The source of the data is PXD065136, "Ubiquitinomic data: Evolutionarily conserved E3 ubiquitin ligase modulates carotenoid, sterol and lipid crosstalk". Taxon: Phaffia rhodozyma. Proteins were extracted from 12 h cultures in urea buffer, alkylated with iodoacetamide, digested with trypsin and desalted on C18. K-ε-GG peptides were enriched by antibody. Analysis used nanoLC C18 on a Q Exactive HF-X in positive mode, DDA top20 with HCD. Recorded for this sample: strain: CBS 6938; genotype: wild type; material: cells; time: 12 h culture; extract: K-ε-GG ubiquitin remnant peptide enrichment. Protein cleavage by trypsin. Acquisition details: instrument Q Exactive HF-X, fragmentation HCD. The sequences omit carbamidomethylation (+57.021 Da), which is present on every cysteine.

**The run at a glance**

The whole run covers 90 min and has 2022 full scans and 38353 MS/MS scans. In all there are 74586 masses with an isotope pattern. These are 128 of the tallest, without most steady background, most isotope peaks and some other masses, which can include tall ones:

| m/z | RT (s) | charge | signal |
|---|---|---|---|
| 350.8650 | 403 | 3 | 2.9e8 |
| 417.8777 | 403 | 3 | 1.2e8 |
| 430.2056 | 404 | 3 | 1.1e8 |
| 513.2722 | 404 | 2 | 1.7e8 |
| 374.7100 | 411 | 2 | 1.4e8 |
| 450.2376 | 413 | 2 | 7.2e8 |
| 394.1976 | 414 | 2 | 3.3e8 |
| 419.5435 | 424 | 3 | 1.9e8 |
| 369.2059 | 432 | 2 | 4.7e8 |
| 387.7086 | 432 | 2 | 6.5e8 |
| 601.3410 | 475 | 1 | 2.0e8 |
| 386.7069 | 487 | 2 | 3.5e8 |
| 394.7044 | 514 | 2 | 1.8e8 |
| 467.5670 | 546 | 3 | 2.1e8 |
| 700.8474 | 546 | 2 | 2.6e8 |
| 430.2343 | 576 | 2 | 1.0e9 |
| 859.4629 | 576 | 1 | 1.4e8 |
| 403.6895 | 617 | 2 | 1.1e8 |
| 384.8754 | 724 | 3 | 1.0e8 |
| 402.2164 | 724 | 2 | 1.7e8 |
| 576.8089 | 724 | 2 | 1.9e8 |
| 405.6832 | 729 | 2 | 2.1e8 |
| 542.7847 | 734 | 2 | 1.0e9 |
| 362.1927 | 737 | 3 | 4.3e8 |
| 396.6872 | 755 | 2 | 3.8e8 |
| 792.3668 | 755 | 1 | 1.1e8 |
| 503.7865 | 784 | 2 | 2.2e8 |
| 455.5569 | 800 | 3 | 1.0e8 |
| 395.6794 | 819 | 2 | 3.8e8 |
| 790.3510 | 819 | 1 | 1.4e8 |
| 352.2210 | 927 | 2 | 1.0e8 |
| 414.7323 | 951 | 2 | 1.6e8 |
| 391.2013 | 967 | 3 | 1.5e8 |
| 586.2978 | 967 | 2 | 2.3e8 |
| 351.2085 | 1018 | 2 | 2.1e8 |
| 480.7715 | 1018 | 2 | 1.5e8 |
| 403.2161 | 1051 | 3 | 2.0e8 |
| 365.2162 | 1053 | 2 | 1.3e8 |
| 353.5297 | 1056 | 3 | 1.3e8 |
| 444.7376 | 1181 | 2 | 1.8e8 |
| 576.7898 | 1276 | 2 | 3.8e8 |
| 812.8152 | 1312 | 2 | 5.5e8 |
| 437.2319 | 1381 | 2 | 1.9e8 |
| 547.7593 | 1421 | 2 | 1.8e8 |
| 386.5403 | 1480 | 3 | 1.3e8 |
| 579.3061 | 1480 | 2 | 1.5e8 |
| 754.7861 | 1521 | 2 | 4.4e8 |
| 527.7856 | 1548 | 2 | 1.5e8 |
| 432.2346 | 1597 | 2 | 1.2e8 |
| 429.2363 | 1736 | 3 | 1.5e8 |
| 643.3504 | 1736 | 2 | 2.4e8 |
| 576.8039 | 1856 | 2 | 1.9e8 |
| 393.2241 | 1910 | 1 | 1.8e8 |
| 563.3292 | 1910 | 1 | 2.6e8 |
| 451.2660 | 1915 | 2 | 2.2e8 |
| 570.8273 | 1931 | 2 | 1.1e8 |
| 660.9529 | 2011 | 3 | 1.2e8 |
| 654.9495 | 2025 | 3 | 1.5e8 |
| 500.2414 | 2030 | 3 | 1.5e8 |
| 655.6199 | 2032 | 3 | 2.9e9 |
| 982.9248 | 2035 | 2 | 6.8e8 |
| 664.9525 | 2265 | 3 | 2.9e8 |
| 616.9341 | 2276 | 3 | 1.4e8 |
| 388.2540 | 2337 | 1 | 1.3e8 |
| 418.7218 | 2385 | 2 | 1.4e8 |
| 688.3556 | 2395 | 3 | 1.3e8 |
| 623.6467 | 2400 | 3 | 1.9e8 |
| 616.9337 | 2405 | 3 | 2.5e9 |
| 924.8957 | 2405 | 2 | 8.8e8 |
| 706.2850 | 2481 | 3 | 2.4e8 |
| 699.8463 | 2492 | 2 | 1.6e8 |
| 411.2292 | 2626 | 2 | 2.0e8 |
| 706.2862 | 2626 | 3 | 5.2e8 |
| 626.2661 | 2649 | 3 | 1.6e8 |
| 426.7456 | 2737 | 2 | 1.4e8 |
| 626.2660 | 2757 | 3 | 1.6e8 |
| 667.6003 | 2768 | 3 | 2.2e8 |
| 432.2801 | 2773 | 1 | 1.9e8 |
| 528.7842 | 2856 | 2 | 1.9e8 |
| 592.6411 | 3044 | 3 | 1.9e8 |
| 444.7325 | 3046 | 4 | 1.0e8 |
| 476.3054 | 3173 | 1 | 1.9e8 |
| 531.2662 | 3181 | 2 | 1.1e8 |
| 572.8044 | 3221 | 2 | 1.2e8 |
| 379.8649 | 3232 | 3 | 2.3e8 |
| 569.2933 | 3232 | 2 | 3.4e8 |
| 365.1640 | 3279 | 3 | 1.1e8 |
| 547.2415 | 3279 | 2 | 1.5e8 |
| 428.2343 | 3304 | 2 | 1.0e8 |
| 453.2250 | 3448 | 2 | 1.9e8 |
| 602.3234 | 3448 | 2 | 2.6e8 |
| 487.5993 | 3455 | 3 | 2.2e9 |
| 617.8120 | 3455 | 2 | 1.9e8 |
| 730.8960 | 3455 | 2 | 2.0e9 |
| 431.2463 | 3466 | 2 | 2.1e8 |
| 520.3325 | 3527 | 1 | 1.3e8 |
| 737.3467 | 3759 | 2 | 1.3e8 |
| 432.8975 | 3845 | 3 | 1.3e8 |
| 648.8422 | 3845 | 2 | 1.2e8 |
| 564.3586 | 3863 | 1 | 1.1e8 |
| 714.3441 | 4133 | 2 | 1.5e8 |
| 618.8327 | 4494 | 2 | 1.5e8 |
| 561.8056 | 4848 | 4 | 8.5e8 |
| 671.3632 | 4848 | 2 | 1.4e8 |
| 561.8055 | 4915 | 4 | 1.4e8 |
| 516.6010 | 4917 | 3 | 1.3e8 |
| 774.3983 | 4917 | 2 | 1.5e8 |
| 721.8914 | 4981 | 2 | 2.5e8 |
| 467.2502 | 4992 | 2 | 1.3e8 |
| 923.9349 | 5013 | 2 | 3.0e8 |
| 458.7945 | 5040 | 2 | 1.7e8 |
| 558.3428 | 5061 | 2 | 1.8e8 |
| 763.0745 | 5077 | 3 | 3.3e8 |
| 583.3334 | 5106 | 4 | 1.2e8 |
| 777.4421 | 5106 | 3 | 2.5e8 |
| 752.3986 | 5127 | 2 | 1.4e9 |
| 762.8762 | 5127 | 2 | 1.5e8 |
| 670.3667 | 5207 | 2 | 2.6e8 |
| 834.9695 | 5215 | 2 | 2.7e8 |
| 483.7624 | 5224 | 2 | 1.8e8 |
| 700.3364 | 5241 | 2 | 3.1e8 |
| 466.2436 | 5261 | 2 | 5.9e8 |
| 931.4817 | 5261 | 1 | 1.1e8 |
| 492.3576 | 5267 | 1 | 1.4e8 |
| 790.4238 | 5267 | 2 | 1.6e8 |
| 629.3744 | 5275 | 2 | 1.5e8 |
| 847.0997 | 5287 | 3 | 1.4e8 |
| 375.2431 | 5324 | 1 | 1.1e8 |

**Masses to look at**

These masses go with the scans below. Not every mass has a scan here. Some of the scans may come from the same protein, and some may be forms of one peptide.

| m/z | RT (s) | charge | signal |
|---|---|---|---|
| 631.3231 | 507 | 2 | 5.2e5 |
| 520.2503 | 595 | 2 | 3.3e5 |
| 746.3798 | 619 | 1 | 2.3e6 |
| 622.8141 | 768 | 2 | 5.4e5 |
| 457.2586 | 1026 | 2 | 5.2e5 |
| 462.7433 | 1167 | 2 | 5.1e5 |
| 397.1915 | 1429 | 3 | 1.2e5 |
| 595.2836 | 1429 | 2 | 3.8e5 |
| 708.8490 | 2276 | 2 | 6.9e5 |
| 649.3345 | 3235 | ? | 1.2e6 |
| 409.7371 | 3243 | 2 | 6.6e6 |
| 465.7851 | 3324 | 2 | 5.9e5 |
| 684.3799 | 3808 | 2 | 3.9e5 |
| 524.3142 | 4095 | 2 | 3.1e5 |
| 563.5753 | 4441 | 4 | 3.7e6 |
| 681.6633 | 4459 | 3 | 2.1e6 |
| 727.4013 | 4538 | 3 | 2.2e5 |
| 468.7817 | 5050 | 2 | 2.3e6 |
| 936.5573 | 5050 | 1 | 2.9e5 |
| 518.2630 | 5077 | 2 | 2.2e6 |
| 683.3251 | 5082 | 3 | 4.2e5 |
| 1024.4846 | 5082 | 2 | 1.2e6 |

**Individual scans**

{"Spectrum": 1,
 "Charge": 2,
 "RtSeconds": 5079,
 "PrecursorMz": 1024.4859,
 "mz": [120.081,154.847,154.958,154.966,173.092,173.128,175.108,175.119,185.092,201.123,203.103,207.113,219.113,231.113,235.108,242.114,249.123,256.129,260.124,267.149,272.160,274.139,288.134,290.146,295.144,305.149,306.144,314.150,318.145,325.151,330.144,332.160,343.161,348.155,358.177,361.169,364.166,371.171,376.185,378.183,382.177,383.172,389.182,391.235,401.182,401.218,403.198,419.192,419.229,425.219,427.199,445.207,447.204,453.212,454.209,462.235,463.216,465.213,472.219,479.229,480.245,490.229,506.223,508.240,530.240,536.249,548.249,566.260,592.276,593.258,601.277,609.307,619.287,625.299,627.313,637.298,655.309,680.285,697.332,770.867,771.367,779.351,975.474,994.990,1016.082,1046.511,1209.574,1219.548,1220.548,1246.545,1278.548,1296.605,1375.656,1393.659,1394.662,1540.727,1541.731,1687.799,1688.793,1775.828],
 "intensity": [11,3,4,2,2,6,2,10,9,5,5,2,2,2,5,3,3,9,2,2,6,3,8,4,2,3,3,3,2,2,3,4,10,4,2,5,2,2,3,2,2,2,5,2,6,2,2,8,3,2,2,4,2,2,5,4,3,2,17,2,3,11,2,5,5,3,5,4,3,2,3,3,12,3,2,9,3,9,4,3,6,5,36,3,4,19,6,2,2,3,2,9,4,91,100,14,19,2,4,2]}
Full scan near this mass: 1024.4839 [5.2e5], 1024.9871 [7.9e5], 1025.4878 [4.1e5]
Ions assigned: 120.08 imm(F); 173.09 internal-TA; 175.11 a2; 175.12 y1; 185.09 b2-H2O; 203.10 b2; 207.11 internal-SF-CO; 235.11 internal-SF; 242.11 internal-TAS-H2O; 256.13 b3-H2O; 260.12 internal-TAS; 267.15 internal-FF-CO; 274.14 b3; 288.13 internal-ASF-H2O; 290.15 y2; 295.14 internal-FF; 306.14 internal-ASF; 314.15 internal-FPS-H2O; 330.14 internal-PSY-H2O; 332.16 internal-FPS; 343.16 b4-H2O; 348.16 internal-PSY; 361.17 b4; 364.17 internal-SFF-H2O; 382.18 internal-SFF; 401.18 y3-H2O; 419.19 y3; 453.21 internal-ASFF; 479.23 internal-SFFP; 480.25 a5; 490.23 b5-H2O; 506.22 y4; 508.24 b5; 593.26 y5; 627.31 a6; 637.30 b6-H2O; 655.31 b6; 680.29 y6; 697.33 y13++; 770.87 y14++; 771.37 y14++ isotope; 779.35 y7; 975.47 y9; 1046.51 y10; 1209.57 y11; 1296.61 y12; 1375.66 y13-H2O; 1393.66 y13; 1394.66 y13 isotope; 1540.73 y14; 1541.73 y14 isotope; 1687.80 y15; 1688.79 y15 isotope
Best candidate: TTASFFPSYAPVVSSSEDR
Estimated confidence: 0.99

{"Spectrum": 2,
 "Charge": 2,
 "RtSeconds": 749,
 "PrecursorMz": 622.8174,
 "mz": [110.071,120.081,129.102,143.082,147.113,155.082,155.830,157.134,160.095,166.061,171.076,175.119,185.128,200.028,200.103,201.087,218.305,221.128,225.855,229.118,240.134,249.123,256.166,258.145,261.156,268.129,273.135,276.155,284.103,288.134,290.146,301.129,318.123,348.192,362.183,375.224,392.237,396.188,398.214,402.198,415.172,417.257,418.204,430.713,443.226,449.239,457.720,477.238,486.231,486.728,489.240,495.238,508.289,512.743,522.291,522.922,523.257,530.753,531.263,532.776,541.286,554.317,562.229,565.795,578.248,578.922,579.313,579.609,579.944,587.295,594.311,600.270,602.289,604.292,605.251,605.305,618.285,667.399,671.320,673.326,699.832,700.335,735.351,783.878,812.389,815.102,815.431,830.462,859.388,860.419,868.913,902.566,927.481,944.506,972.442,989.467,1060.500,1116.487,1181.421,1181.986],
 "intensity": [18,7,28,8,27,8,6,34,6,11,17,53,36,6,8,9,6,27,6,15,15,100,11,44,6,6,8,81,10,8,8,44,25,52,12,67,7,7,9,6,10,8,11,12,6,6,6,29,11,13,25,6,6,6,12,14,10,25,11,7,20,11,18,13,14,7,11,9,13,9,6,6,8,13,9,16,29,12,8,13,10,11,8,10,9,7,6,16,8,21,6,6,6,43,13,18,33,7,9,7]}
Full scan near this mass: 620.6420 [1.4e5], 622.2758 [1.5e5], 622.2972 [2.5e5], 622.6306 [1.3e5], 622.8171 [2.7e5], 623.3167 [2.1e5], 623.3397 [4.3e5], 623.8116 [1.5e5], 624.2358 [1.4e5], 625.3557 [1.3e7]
Ions assigned: 157.13 a2; 175.12 y1; 185.13 b2; 256.17 b3; 290.15 y2; 301.13 y5-NH3++; 418.20 y3; 430.71 y6++; 443.23 internal-AEK(+114.04); 486.23 y7-H2O++; 486.73 y7-NH3++; 489.24 y4; 495.24 y7++; 530.75 y8++; 587.30 y9++; 600.27 y5-H2O; 618.29 y5; 860.42 y6; 972.44 y7-NH3; 989.47 y7; 1060.50 y8
Best candidate: ALAEK(+114.04)EAQDR
Estimated confidence: 0.99

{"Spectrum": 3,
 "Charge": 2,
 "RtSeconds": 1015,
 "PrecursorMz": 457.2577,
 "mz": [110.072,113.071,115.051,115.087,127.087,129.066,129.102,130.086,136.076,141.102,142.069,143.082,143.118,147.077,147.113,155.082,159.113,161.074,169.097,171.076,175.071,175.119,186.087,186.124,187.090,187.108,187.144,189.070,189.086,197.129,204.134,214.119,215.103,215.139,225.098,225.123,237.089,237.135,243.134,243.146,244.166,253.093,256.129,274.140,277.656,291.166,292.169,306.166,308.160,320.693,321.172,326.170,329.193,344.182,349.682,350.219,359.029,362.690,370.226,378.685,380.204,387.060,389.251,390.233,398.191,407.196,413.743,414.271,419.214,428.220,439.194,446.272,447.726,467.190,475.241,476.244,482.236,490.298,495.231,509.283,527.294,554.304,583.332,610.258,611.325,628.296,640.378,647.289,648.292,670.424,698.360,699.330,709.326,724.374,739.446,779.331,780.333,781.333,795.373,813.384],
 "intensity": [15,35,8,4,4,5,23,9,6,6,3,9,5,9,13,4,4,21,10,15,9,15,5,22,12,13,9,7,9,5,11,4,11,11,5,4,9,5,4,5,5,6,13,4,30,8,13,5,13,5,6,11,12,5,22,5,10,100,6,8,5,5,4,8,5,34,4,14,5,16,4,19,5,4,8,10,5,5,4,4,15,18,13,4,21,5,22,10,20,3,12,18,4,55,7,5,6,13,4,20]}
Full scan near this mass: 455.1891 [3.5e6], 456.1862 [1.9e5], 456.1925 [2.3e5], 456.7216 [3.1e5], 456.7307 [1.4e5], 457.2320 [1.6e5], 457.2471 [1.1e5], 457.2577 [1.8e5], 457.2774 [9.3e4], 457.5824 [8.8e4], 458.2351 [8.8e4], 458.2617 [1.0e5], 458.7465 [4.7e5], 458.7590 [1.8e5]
Ions assigned: 110.07 imm(H); 129.10 y1-H2O; 130.09 y1-NH3; 147.08 a2; 147.11 y1; 175.07 b2; 187.11 y4-NH3++; 256.13 b3-H2O; 274.14 b3; 291.17 y3; 320.69 y6++; 370.23 y7++; 390.23 y4; 413.74 y8++; 509.28 y5-H2O; 527.29 y5; 640.38 y6; 739.45 y7
Best candidate: SSVLHVGSK
Estimated confidence: 0.90

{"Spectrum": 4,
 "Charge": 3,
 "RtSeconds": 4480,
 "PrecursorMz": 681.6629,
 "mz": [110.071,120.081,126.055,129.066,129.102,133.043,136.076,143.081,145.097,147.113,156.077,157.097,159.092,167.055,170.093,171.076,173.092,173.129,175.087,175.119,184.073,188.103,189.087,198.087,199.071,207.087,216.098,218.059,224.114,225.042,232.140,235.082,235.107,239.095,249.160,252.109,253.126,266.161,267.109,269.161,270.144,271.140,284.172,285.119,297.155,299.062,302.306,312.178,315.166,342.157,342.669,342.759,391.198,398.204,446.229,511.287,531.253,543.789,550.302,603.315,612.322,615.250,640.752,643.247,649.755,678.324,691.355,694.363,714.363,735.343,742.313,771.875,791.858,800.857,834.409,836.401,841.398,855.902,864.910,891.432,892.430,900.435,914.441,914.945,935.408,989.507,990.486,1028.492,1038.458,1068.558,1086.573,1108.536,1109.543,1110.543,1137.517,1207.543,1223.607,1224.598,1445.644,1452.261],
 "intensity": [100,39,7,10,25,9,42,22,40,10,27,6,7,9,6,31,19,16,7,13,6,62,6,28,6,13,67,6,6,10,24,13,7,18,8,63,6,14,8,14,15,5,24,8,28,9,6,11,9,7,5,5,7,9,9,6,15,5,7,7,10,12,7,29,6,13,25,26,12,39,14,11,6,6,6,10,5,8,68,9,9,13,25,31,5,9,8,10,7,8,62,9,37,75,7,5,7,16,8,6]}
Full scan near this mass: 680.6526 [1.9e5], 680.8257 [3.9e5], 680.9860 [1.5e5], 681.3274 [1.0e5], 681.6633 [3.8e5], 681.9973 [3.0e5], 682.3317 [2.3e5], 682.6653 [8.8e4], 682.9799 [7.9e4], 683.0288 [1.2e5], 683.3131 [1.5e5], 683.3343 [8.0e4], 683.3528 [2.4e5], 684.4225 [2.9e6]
Ions assigned: no ion series assigned
Best candidate: unidentified
Several fragments fit a peptide of similar m/z: FAGHTIAGYACGVGFSPDGR (3+, m/z 680.65): 175.12 y1; 232.14 y2; 531.25 y5; 678.32 y6; 735.34 y7; 834.41 y8; 891.43 y9

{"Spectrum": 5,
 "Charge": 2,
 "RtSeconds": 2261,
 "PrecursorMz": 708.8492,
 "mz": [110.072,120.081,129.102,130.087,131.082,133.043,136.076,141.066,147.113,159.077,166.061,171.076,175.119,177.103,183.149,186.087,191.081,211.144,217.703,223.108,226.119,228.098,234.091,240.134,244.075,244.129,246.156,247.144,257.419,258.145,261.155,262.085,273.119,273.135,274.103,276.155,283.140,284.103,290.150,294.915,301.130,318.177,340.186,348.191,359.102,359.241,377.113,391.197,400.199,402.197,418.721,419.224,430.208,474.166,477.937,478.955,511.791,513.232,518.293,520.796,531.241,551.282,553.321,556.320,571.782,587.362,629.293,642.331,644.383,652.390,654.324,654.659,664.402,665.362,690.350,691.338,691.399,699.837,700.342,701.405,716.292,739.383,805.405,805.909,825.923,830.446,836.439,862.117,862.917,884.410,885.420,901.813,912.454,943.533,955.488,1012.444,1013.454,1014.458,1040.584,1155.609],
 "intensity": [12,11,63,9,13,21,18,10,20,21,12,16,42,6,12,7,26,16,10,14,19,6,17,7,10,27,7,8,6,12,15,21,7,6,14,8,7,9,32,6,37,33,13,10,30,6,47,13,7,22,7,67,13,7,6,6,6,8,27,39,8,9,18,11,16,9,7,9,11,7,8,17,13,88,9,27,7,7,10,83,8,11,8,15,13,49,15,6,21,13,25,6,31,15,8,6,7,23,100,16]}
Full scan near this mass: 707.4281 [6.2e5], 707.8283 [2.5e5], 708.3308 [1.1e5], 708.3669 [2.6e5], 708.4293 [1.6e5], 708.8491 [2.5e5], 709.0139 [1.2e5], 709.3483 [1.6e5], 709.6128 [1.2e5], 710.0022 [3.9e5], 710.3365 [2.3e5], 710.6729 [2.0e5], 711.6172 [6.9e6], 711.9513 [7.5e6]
Ions assigned: 133.04 a1; 175.12 y1; 234.09 a2; 244.08 b2-H2O; 262.09 b2; 340.19 internal-PLE; 359.10 b3-H2O; 377.11 b3; 474.17 b4; 511.79 y9-H2O++; 520.80 y9++; 587.36 y4; 644.38 y5; 699.84 precursor-H2O++; 700.34 precursor-NH3++; 701.41 y6; 716.29 b6; 830.45 y7; 943.53 y8; 1040.58 y9; 1155.61 y10
Best candidate: CTDPLEGGGLK(+114.04)R
Estimated confidence: 0.99
Probably co-isolated: SADKEGEFFQEK (2+, m/z 707.83): 147.11 y1; 159.08 b2; 274.10 b3; 276.16 y2; 402.20 b4; 531.24 b5; 551.28 y4; 884.41 y7; 1013.45 y8

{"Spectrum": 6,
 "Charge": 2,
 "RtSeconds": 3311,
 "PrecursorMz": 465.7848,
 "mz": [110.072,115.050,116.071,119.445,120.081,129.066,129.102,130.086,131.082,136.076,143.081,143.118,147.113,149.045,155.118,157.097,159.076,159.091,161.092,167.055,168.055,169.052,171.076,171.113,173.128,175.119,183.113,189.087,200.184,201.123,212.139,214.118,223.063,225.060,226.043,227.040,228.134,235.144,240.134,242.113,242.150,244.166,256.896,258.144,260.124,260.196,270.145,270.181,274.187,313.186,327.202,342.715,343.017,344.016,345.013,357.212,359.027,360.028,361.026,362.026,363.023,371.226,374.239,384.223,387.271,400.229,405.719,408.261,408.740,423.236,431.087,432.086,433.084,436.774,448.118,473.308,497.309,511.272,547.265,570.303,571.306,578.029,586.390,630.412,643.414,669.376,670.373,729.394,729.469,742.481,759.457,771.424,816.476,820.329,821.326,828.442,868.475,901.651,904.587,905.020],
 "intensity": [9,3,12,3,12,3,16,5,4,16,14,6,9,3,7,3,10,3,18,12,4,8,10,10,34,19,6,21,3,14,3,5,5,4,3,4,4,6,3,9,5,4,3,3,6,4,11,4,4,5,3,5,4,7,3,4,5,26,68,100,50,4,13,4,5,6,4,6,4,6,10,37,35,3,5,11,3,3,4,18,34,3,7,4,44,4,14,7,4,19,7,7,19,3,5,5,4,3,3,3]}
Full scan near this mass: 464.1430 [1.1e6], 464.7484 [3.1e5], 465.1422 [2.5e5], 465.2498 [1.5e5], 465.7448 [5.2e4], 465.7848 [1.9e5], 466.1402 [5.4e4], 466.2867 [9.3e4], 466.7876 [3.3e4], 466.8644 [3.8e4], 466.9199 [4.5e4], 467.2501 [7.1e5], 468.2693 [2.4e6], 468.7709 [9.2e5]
Ions assigned: 129.10 y1-H2O; 130.09 y1-NH3; 147.11 y1; 161.09 a2; 171.08 b2-H2O; 189.09 b2; 260.20 y2; 270.15 b3-H2O; 357.21 y3-NH3; 374.24 y3; 473.31 y4; 586.39 y5; 643.41 y6; 742.48 y7
Best candidate: STVGLVNLK
Estimated confidence: 0.99

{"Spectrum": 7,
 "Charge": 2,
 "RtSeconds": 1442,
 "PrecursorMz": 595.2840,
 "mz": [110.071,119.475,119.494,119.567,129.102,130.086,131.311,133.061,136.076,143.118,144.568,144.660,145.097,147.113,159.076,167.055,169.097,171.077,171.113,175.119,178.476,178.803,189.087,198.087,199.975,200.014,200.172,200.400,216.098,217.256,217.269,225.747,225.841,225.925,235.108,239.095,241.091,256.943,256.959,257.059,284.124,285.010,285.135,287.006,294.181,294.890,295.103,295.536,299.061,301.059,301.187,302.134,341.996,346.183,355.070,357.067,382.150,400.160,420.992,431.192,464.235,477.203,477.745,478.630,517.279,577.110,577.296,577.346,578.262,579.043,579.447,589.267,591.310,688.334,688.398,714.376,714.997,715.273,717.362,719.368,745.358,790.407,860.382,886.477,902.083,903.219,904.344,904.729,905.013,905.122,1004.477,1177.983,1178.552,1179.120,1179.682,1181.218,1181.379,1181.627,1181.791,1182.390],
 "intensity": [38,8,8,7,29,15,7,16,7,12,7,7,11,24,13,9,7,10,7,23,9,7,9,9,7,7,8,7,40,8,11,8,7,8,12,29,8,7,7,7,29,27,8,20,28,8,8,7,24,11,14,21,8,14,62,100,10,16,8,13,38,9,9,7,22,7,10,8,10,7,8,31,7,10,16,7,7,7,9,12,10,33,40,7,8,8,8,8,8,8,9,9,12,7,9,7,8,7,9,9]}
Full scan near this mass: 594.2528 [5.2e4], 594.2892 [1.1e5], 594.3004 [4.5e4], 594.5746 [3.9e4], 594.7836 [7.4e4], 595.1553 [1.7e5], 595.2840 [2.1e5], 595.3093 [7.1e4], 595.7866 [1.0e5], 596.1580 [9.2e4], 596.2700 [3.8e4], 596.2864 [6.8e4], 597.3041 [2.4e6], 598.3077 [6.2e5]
Ions assigned: 110.07 imm(H); 175.12 y1; 235.11 a2; 382.15 b3-H2O; 400.16 b3; 464.24 y8++; 591.31 y5; 719.37 y6; 790.41 y7
Best candidate: DFHAQDTTVR
Estimated confidence: 0.90

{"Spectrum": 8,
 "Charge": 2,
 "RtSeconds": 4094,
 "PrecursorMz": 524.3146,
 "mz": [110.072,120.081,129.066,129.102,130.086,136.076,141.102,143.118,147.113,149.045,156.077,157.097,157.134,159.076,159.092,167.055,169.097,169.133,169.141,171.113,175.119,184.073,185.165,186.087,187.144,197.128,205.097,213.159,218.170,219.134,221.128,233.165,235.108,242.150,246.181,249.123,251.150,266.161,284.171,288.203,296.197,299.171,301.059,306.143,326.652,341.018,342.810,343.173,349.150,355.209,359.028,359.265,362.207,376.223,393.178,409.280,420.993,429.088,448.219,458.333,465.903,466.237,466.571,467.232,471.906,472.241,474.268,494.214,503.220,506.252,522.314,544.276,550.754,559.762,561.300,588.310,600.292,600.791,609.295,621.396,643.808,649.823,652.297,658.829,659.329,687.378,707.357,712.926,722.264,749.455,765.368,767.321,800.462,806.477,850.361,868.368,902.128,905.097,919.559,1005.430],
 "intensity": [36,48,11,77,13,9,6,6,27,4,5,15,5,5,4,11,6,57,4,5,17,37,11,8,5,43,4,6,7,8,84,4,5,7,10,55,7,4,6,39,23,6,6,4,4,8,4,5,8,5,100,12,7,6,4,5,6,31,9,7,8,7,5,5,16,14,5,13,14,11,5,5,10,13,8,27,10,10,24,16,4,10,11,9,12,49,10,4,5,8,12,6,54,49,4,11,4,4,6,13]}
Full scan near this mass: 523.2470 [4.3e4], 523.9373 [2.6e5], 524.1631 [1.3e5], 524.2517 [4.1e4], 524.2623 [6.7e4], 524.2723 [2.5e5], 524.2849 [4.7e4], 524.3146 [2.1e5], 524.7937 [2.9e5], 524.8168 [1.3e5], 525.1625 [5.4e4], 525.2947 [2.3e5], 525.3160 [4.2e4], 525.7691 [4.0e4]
Ions assigned: 129.07 b2; 129.10 y1-H2O; 130.09 y1-NH3; 136.08 imm(Y); 147.11 y1; 242.15 b3; 246.18 y2; 299.17 b4; 359.27 y3; 458.33 y4; 621.40 y5; 749.46 y6; 806.48 y7; 919.56 y8
Best candidate: GALGQYVLVK
Estimated confidence: 0.90
Probably co-isolated: TFIVNADLR (2+, m/z 524.79): 175.12 y1; 249.12 b2; 288.20 y2; 362.21 b3; 474.27 y4; 588.31 y5; 687.38 y6; 800.46 y7

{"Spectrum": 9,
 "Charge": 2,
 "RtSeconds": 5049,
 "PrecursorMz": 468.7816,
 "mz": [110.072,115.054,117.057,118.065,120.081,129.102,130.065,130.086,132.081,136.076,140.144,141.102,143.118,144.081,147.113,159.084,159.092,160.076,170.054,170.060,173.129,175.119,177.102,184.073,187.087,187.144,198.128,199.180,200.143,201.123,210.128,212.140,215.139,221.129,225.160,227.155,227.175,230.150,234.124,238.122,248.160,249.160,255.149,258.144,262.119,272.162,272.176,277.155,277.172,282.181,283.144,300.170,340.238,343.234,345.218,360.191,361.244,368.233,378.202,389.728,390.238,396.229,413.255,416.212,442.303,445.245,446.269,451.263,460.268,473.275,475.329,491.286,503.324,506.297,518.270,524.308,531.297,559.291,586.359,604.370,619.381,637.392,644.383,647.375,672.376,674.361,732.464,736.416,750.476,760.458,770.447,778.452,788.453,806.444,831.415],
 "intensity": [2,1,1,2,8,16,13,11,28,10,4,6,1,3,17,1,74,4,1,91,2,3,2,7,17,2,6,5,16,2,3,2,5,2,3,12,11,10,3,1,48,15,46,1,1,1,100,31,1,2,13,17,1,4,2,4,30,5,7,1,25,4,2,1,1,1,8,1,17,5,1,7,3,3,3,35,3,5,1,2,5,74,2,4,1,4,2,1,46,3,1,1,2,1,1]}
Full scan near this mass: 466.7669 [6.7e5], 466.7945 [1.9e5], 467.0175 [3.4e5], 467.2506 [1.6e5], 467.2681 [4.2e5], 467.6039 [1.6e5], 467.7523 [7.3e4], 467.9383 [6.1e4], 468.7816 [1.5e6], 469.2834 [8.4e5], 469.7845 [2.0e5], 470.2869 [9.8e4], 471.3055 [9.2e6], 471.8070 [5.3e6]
Ions assigned: 129.10 y1-H2O; 130.09 y1-NH3; 136.08 imm(Y); 147.11 y1; 159.09 imm(W); 187.14 internal-LT-CO; 199.18 internal-II-CO; 215.14 internal-LT; 227.18 internal-II; 230.15 y2-H2O; 248.16 y2; 249.16 internal-IY-CO; 272.18 a2; 277.16 internal-IY; 300.17 b2; 343.23 y3-H2O; 360.19 internal-YLT-H2O; 361.24 y3; 378.20 internal-YLT; 390.24 internal-IIY; 413.26 b3; 460.27 precursor-NH3++; 491.29 internal-IYLT; 503.32 internal-IIYL; 506.30 y4-H2O; 524.31 y4; 619.38 y5-H2O; 637.39 y5; 732.46 y6-H2O; 750.48 y6
Best candidate: WIIYLTK
Estimated confidence: 0.99

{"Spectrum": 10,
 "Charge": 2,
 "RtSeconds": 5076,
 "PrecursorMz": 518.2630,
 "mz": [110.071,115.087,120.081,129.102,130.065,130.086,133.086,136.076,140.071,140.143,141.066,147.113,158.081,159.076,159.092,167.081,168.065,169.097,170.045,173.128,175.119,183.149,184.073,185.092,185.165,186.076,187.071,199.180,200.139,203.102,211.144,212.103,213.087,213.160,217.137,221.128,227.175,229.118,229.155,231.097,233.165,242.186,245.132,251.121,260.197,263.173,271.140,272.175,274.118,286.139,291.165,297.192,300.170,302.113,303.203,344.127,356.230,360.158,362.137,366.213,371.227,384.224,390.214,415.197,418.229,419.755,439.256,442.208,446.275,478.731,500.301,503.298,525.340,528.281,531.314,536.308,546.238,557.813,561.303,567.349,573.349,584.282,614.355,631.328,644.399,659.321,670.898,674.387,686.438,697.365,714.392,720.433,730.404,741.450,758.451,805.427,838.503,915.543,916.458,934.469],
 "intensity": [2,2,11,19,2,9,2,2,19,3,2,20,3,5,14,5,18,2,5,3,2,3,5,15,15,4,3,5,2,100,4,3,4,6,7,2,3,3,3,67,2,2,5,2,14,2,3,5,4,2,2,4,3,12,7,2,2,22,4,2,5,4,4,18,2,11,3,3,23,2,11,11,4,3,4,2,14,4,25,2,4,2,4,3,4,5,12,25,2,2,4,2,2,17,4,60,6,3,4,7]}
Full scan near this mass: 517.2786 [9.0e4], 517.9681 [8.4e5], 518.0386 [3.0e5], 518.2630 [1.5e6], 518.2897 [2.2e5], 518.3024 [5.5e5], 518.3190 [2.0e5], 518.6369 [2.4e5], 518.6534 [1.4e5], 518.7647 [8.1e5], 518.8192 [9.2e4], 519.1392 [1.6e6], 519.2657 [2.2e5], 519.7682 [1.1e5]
Ions assigned: 129.10 y1-H2O; 130.09 y1-NH3; 147.11 y1; 159.09 imm(W); 203.10 a2; 213.09 b2-H2O; 217.14 internal-MI-CO; 229.12 internal-ID; 231.10 b2; 242.19 y2-H2O; 245.13 internal-MI; 260.20 y2; 272.18 internal-WL-CO; 274.12 internal-DW-CO; 300.17 internal-WL; 302.11 internal-DW; 344.13 b3-H2O; 360.16 internal-MID; 362.14 b3; 415.20 internal-IDW; 446.28 y3; 528.28 internal-IDWL; 546.24 internal-MIDW; 561.30 y4; 674.39 y5; 805.43 y6; 916.46 y7-H2O; 934.47 y7
Best candidate: TEMIDWLK
Estimated confidence: 0.99

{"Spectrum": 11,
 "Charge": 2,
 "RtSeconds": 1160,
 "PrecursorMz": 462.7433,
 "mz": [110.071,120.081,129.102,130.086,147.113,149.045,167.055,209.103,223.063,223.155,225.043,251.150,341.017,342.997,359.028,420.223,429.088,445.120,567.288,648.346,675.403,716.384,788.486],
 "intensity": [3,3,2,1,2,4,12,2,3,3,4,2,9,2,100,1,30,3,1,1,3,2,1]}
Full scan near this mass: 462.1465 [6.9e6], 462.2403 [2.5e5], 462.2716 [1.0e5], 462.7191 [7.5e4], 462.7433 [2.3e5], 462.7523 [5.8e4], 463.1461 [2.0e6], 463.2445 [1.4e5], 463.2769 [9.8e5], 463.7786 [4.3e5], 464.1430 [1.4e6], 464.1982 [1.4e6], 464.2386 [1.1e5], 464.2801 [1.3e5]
Ions assigned: no ion series assigned
Best candidate: unknown

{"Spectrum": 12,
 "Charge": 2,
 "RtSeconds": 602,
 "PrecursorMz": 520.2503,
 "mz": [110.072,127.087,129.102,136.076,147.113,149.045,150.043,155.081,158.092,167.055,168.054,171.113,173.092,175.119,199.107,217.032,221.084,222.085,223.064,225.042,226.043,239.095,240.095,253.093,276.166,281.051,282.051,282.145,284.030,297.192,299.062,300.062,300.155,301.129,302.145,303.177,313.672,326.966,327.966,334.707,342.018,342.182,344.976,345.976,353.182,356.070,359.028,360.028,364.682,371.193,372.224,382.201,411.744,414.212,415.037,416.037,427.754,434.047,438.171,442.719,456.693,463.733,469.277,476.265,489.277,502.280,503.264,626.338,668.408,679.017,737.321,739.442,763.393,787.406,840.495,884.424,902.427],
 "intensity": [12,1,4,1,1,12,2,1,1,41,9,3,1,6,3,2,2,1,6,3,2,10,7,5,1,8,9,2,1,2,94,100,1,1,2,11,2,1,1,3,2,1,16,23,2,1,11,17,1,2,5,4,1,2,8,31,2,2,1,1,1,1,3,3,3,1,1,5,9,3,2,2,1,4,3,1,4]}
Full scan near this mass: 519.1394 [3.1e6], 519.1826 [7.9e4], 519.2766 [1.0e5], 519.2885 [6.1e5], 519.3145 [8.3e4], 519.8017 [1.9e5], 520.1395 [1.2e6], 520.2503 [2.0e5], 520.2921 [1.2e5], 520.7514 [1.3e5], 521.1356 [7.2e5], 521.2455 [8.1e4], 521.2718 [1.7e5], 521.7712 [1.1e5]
Ions assigned: 110.07 imm(H); 158.09 y1-NH3; 175.12 y1; 253.09 b2; 303.18 y2; 438.17 b4; 442.72 y8-H2O++; 737.32 b7; 787.41 y7; 884.42 y8-H2O; 902.43 y8
Best candidate: HDNALADQR
Estimated confidence: 0.90
Probably co-isolated: TPTAPAKPAGK (2+, m/z 519.80): 147.11 y1; 199.11 b2; 300.16 b3; 371.19 b4; 372.22 y4; 668.41 y7; 739.44 y8; 840.50 y9

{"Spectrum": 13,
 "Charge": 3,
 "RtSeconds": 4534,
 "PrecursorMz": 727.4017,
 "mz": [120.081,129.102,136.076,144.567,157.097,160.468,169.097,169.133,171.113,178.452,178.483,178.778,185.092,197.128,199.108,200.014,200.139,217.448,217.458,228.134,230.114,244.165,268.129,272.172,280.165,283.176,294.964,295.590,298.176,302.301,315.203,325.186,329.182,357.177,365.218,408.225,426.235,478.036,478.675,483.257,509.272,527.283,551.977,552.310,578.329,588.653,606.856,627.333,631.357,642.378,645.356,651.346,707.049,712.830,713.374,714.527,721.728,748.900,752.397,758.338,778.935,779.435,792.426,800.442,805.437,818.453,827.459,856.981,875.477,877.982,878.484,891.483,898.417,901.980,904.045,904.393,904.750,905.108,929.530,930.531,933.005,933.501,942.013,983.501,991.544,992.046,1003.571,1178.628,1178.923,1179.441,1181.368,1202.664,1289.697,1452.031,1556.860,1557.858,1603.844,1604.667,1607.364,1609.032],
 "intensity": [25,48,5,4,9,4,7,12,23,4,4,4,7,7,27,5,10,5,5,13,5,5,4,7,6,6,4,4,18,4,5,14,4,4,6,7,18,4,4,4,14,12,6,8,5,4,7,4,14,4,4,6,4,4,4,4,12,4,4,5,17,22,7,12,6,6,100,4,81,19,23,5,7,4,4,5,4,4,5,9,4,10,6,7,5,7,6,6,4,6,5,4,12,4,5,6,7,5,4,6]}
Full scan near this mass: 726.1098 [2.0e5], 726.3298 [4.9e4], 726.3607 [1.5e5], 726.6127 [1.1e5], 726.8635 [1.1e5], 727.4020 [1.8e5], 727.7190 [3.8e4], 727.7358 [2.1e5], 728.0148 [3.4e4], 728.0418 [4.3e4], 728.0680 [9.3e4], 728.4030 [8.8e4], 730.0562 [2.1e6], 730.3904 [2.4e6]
Ions assigned: 120.08 imm(F); 136.08 imm(Y); 169.10 internal-PA; 169.13 internal-PV-CO; 171.11 a2; 197.13 internal-PV; 199.11 b2; 200.14 internal-AK; 228.13 internal-VQ; 230.11 internal-QT; 272.17 y2; 280.17 b3-H2O; 298.18 b3; 325.19 internal-PVQ; 329.18 internal-VQT; 365.22 internal-PPAV; 408.23 b4-H2O; 426.24 b4; 483.26 internal-PAVSGA; 509.27 b5-H2O; 527.28 b5; 631.36 y5; 645.36 y12++; 721.73 precursor-NH3+++; 778.94 y15++; 779.44 y15++ isotope; 792.43 b8; 818.45 y16-H2O++; 827.46 y16++; 875.48 y7; 877.98 y17++; 878.48 y17++ isotope; 933.01 y18-H2O++; 933.50 y18-NH3++; 942.01 y18++; 991.54 y19++; 992.05 y19++ isotope; 1003.57 y8; 1202.66 y11; 1289.70 y12; 1556.86 y15; 1557.86 y15 isotope
Best candidate: TPVQTPPAVSGAAKPFPYVPR
Estimated confidence: 0.99

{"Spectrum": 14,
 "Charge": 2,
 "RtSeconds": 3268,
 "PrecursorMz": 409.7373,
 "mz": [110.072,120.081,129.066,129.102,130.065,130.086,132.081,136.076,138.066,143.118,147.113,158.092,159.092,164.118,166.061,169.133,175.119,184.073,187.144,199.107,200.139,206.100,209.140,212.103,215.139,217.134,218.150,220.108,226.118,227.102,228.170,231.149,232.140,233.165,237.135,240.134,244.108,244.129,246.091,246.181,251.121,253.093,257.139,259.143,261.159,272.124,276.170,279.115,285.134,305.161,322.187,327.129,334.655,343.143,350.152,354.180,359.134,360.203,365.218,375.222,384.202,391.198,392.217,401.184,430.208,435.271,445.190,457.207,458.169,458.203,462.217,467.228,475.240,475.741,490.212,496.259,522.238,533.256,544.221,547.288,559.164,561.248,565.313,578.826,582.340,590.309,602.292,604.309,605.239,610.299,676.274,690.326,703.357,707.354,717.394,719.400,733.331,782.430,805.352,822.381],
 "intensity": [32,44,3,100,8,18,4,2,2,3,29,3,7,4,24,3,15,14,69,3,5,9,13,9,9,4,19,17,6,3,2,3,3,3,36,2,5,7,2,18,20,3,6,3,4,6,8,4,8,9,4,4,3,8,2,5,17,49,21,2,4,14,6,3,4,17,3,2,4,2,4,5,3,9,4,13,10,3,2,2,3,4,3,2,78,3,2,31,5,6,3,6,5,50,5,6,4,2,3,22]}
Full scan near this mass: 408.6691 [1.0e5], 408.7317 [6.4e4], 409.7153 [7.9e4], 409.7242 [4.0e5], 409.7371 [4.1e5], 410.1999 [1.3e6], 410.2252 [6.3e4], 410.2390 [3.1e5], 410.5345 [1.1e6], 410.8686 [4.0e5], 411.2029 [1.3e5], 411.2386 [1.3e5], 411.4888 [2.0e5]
Ions assigned: no ion series assigned
Best candidate: unassigned
Several fragments fit a peptide of similar m/z: MFKDPNMFAK (3+, m/z 410.20): 147.11 y1; 218.15 y2; 279.12 b2; 365.22 y3; 496.26 y4; 522.24 b4; 610.30 y5; 707.35 y6; 733.33 b6; 822.38 y7

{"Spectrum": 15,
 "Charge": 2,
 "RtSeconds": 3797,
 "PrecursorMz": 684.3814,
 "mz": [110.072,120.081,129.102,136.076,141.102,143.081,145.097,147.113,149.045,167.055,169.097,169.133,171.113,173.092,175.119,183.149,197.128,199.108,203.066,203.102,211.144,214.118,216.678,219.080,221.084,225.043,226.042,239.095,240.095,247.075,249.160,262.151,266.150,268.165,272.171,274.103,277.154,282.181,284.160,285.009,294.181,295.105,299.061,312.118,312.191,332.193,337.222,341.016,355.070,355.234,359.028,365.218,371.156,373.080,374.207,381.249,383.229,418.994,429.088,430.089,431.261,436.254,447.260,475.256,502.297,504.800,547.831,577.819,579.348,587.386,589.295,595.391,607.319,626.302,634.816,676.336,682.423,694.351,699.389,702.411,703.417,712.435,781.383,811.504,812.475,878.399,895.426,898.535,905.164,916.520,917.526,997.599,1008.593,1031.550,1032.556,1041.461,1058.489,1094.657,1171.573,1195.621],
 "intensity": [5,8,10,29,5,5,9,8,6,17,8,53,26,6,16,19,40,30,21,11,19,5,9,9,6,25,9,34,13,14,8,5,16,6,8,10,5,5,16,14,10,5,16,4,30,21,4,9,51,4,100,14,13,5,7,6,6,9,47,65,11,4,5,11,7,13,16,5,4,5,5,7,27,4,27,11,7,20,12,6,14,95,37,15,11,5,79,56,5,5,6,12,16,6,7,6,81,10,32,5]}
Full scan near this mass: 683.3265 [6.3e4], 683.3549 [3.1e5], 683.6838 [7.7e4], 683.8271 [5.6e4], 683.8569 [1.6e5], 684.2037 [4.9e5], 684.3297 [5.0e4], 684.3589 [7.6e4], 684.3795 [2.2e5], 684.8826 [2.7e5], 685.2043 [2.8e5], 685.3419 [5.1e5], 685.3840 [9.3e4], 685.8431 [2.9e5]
Ions assigned: 129.10 y1-H2O; 147.11 y1; 203.07 b2; 274.10 b3; 332.19 y3; 371.16 b4; 431.26 y4; 502.30 y5; 547.83 y11++; 712.44 y7; 811.50 y8; 898.54 y9; 997.60 y10; 1094.66 y11
Best candidate: SDAPVSVPLAVGQK
Estimated confidence: 0.99
Probably co-isolated: TPLYNSSPFTSR (2+, m/z 685.34): 175.12 y1; 199.11 b2; 262.15 y2; 312.19 b3; 475.26 b4; 589.30 b5; 607.32 y5; 694.35 y6; 781.38 y7; 895.43 y8; 1058.49 y9; 1171.57 y10

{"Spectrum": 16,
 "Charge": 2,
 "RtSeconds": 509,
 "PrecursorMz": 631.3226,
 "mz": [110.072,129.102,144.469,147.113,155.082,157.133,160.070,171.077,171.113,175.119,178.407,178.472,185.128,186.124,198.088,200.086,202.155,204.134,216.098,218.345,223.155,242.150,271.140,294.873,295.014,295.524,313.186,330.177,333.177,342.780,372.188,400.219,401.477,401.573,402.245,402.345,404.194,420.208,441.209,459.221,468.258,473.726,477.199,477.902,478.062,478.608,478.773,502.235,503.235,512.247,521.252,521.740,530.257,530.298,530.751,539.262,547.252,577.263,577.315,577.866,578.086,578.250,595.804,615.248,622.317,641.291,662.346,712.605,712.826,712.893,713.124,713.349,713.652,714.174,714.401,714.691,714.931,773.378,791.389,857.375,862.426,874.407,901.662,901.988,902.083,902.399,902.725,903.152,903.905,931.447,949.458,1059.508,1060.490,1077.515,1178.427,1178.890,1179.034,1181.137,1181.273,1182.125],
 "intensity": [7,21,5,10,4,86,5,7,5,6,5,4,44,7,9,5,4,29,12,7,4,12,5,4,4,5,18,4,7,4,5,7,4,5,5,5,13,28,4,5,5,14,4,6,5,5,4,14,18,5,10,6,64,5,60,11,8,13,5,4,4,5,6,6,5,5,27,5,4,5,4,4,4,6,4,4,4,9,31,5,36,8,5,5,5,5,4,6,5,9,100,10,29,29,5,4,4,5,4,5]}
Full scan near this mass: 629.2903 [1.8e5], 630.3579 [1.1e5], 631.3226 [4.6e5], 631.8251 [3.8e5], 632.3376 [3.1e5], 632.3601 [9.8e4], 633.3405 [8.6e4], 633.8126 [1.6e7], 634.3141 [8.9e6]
Ions assigned: 129.10 y1-H2O; 147.11 y1; 157.13 a2; 185.13 b2; 186.12 y2-H2O; 198.09 internal-QS-H2O; 204.13 y2; 216.10 internal-QS; 242.15 internal-LQ; 313.19 b3; 330.18 internal-K(+114.04)S; 333.18 y3; 372.19 internal-EK(+114.04); 400.22 b4; 420.21 y4; 441.21 internal-EK(+114.04)S-H2O; 459.22 internal-EK(+114.04)S; 530.26 y9-H2O++; 530.75 y9-NH3++; 539.26 y9++; 595.80 y10++; 622.32 precursor-H2O++; 662.35 y5; 773.38 y6-H2O; 791.39 y6; 862.43 y7; 931.45 y8-H2O; 949.46 y8; 1059.51 y9-H2O; 1060.49 y9-NH3; 1077.52 y9
Best candidate: ALQSAEK(+114.04)SEGK
Estimated confidence: 0.99

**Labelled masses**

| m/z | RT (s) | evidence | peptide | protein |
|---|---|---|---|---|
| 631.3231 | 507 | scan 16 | ALQSAEK(+114.04)SEGK | Uncharacterized protein (A0A0F7SP55) |
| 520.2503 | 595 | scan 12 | HDNALADQR | Uncharacterized protein (A0A0F7SP55) |
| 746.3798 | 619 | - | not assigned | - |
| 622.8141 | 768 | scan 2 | ALAEK(+114.04)EAQDR | Nuclear cap-binding protein subunit 2 (A0A0F7SR16) |
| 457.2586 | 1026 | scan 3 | SSVLHVGSK | Uncharacterized protein (A0A0F7SJB3) |
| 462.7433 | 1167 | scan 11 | not assigned | - |
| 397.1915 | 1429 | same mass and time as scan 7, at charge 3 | DFHAQDTTVR | histidine--tRNA ligase (A0A0F7SLN7) |
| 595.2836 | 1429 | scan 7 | DFHAQDTTVR | histidine--tRNA ligase (A0A0F7SLN7) |
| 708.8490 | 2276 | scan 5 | CTDPLEGGGLK(+114.04)R | Nuclear cap-binding protein subunit 2 (A0A0F7SR16) |
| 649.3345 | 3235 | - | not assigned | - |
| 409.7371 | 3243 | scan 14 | not assigned | - |
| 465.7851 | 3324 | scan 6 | STVGLVNLK | Uncharacterized conserved protein XAP-5 (A0A0F7SXE2) |
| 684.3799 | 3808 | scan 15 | SDAPVSVPLAVGQK | histidine--tRNA ligase (A0A0F7SLN7) |
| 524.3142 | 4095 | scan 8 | GALGQYVLVK | Zinc-binding oxidoreductase (A0A0F7STQ5) |
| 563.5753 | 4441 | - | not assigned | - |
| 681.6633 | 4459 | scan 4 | not assigned | - |
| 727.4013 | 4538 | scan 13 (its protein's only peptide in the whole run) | TPVQTPPAVSGAAKPFPYVPR | Uncharacterized conserved protein (A0A0F7SPX5) (rests on one peptide) |
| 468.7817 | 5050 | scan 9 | WIIYLTK | Zinc-binding oxidoreductase (A0A0F7STQ5) |
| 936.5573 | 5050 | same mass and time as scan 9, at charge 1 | WIIYLTK | Zinc-binding oxidoreductase (A0A0F7STQ5) |
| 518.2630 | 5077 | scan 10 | TEMIDWLK | histidine--tRNA ligase (A0A0F7SLN7) |
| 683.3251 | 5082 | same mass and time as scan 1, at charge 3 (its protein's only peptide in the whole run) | TTASFFPSYAPVVSSSEDR | Uncharacterized conserved protein (A0A0F7SHG5) (rests on one peptide) |
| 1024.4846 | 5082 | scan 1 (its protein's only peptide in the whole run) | TTASFFPSYAPVVSSSEDR | Uncharacterized conserved protein (A0A0F7SHG5) (rests on one peptide) |

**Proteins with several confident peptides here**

- Scans 2 and 5: 2 peptides of Nuclear cap-binding protein subunit 2 (A0A0F7SR16, Phaffia rhodozyma). These scans cover residues 57-68 and 154-163 of its 224 residues.
- Scans 7, 10 and 15: 3 peptides of histidine--tRNA ligase (A0A0F7SLN7, Phaffia rhodozyma). These scans cover residues 84-97, 120-129 and 611-618 of its 623 residues.
- Scans 8 and 9: 2 peptides of Zinc-binding oxidoreductase (A0A0F7STQ5, Phaffia rhodozyma). These scans cover residues 107-116 and 288-294 of its 349 residues.
- Scans 12 and 16: 2 peptides of Uncharacterized protein (A0A0F7SP55, Phaffia rhodozyma). These scans cover residues 28-38 and 71-79 of its 172 residues.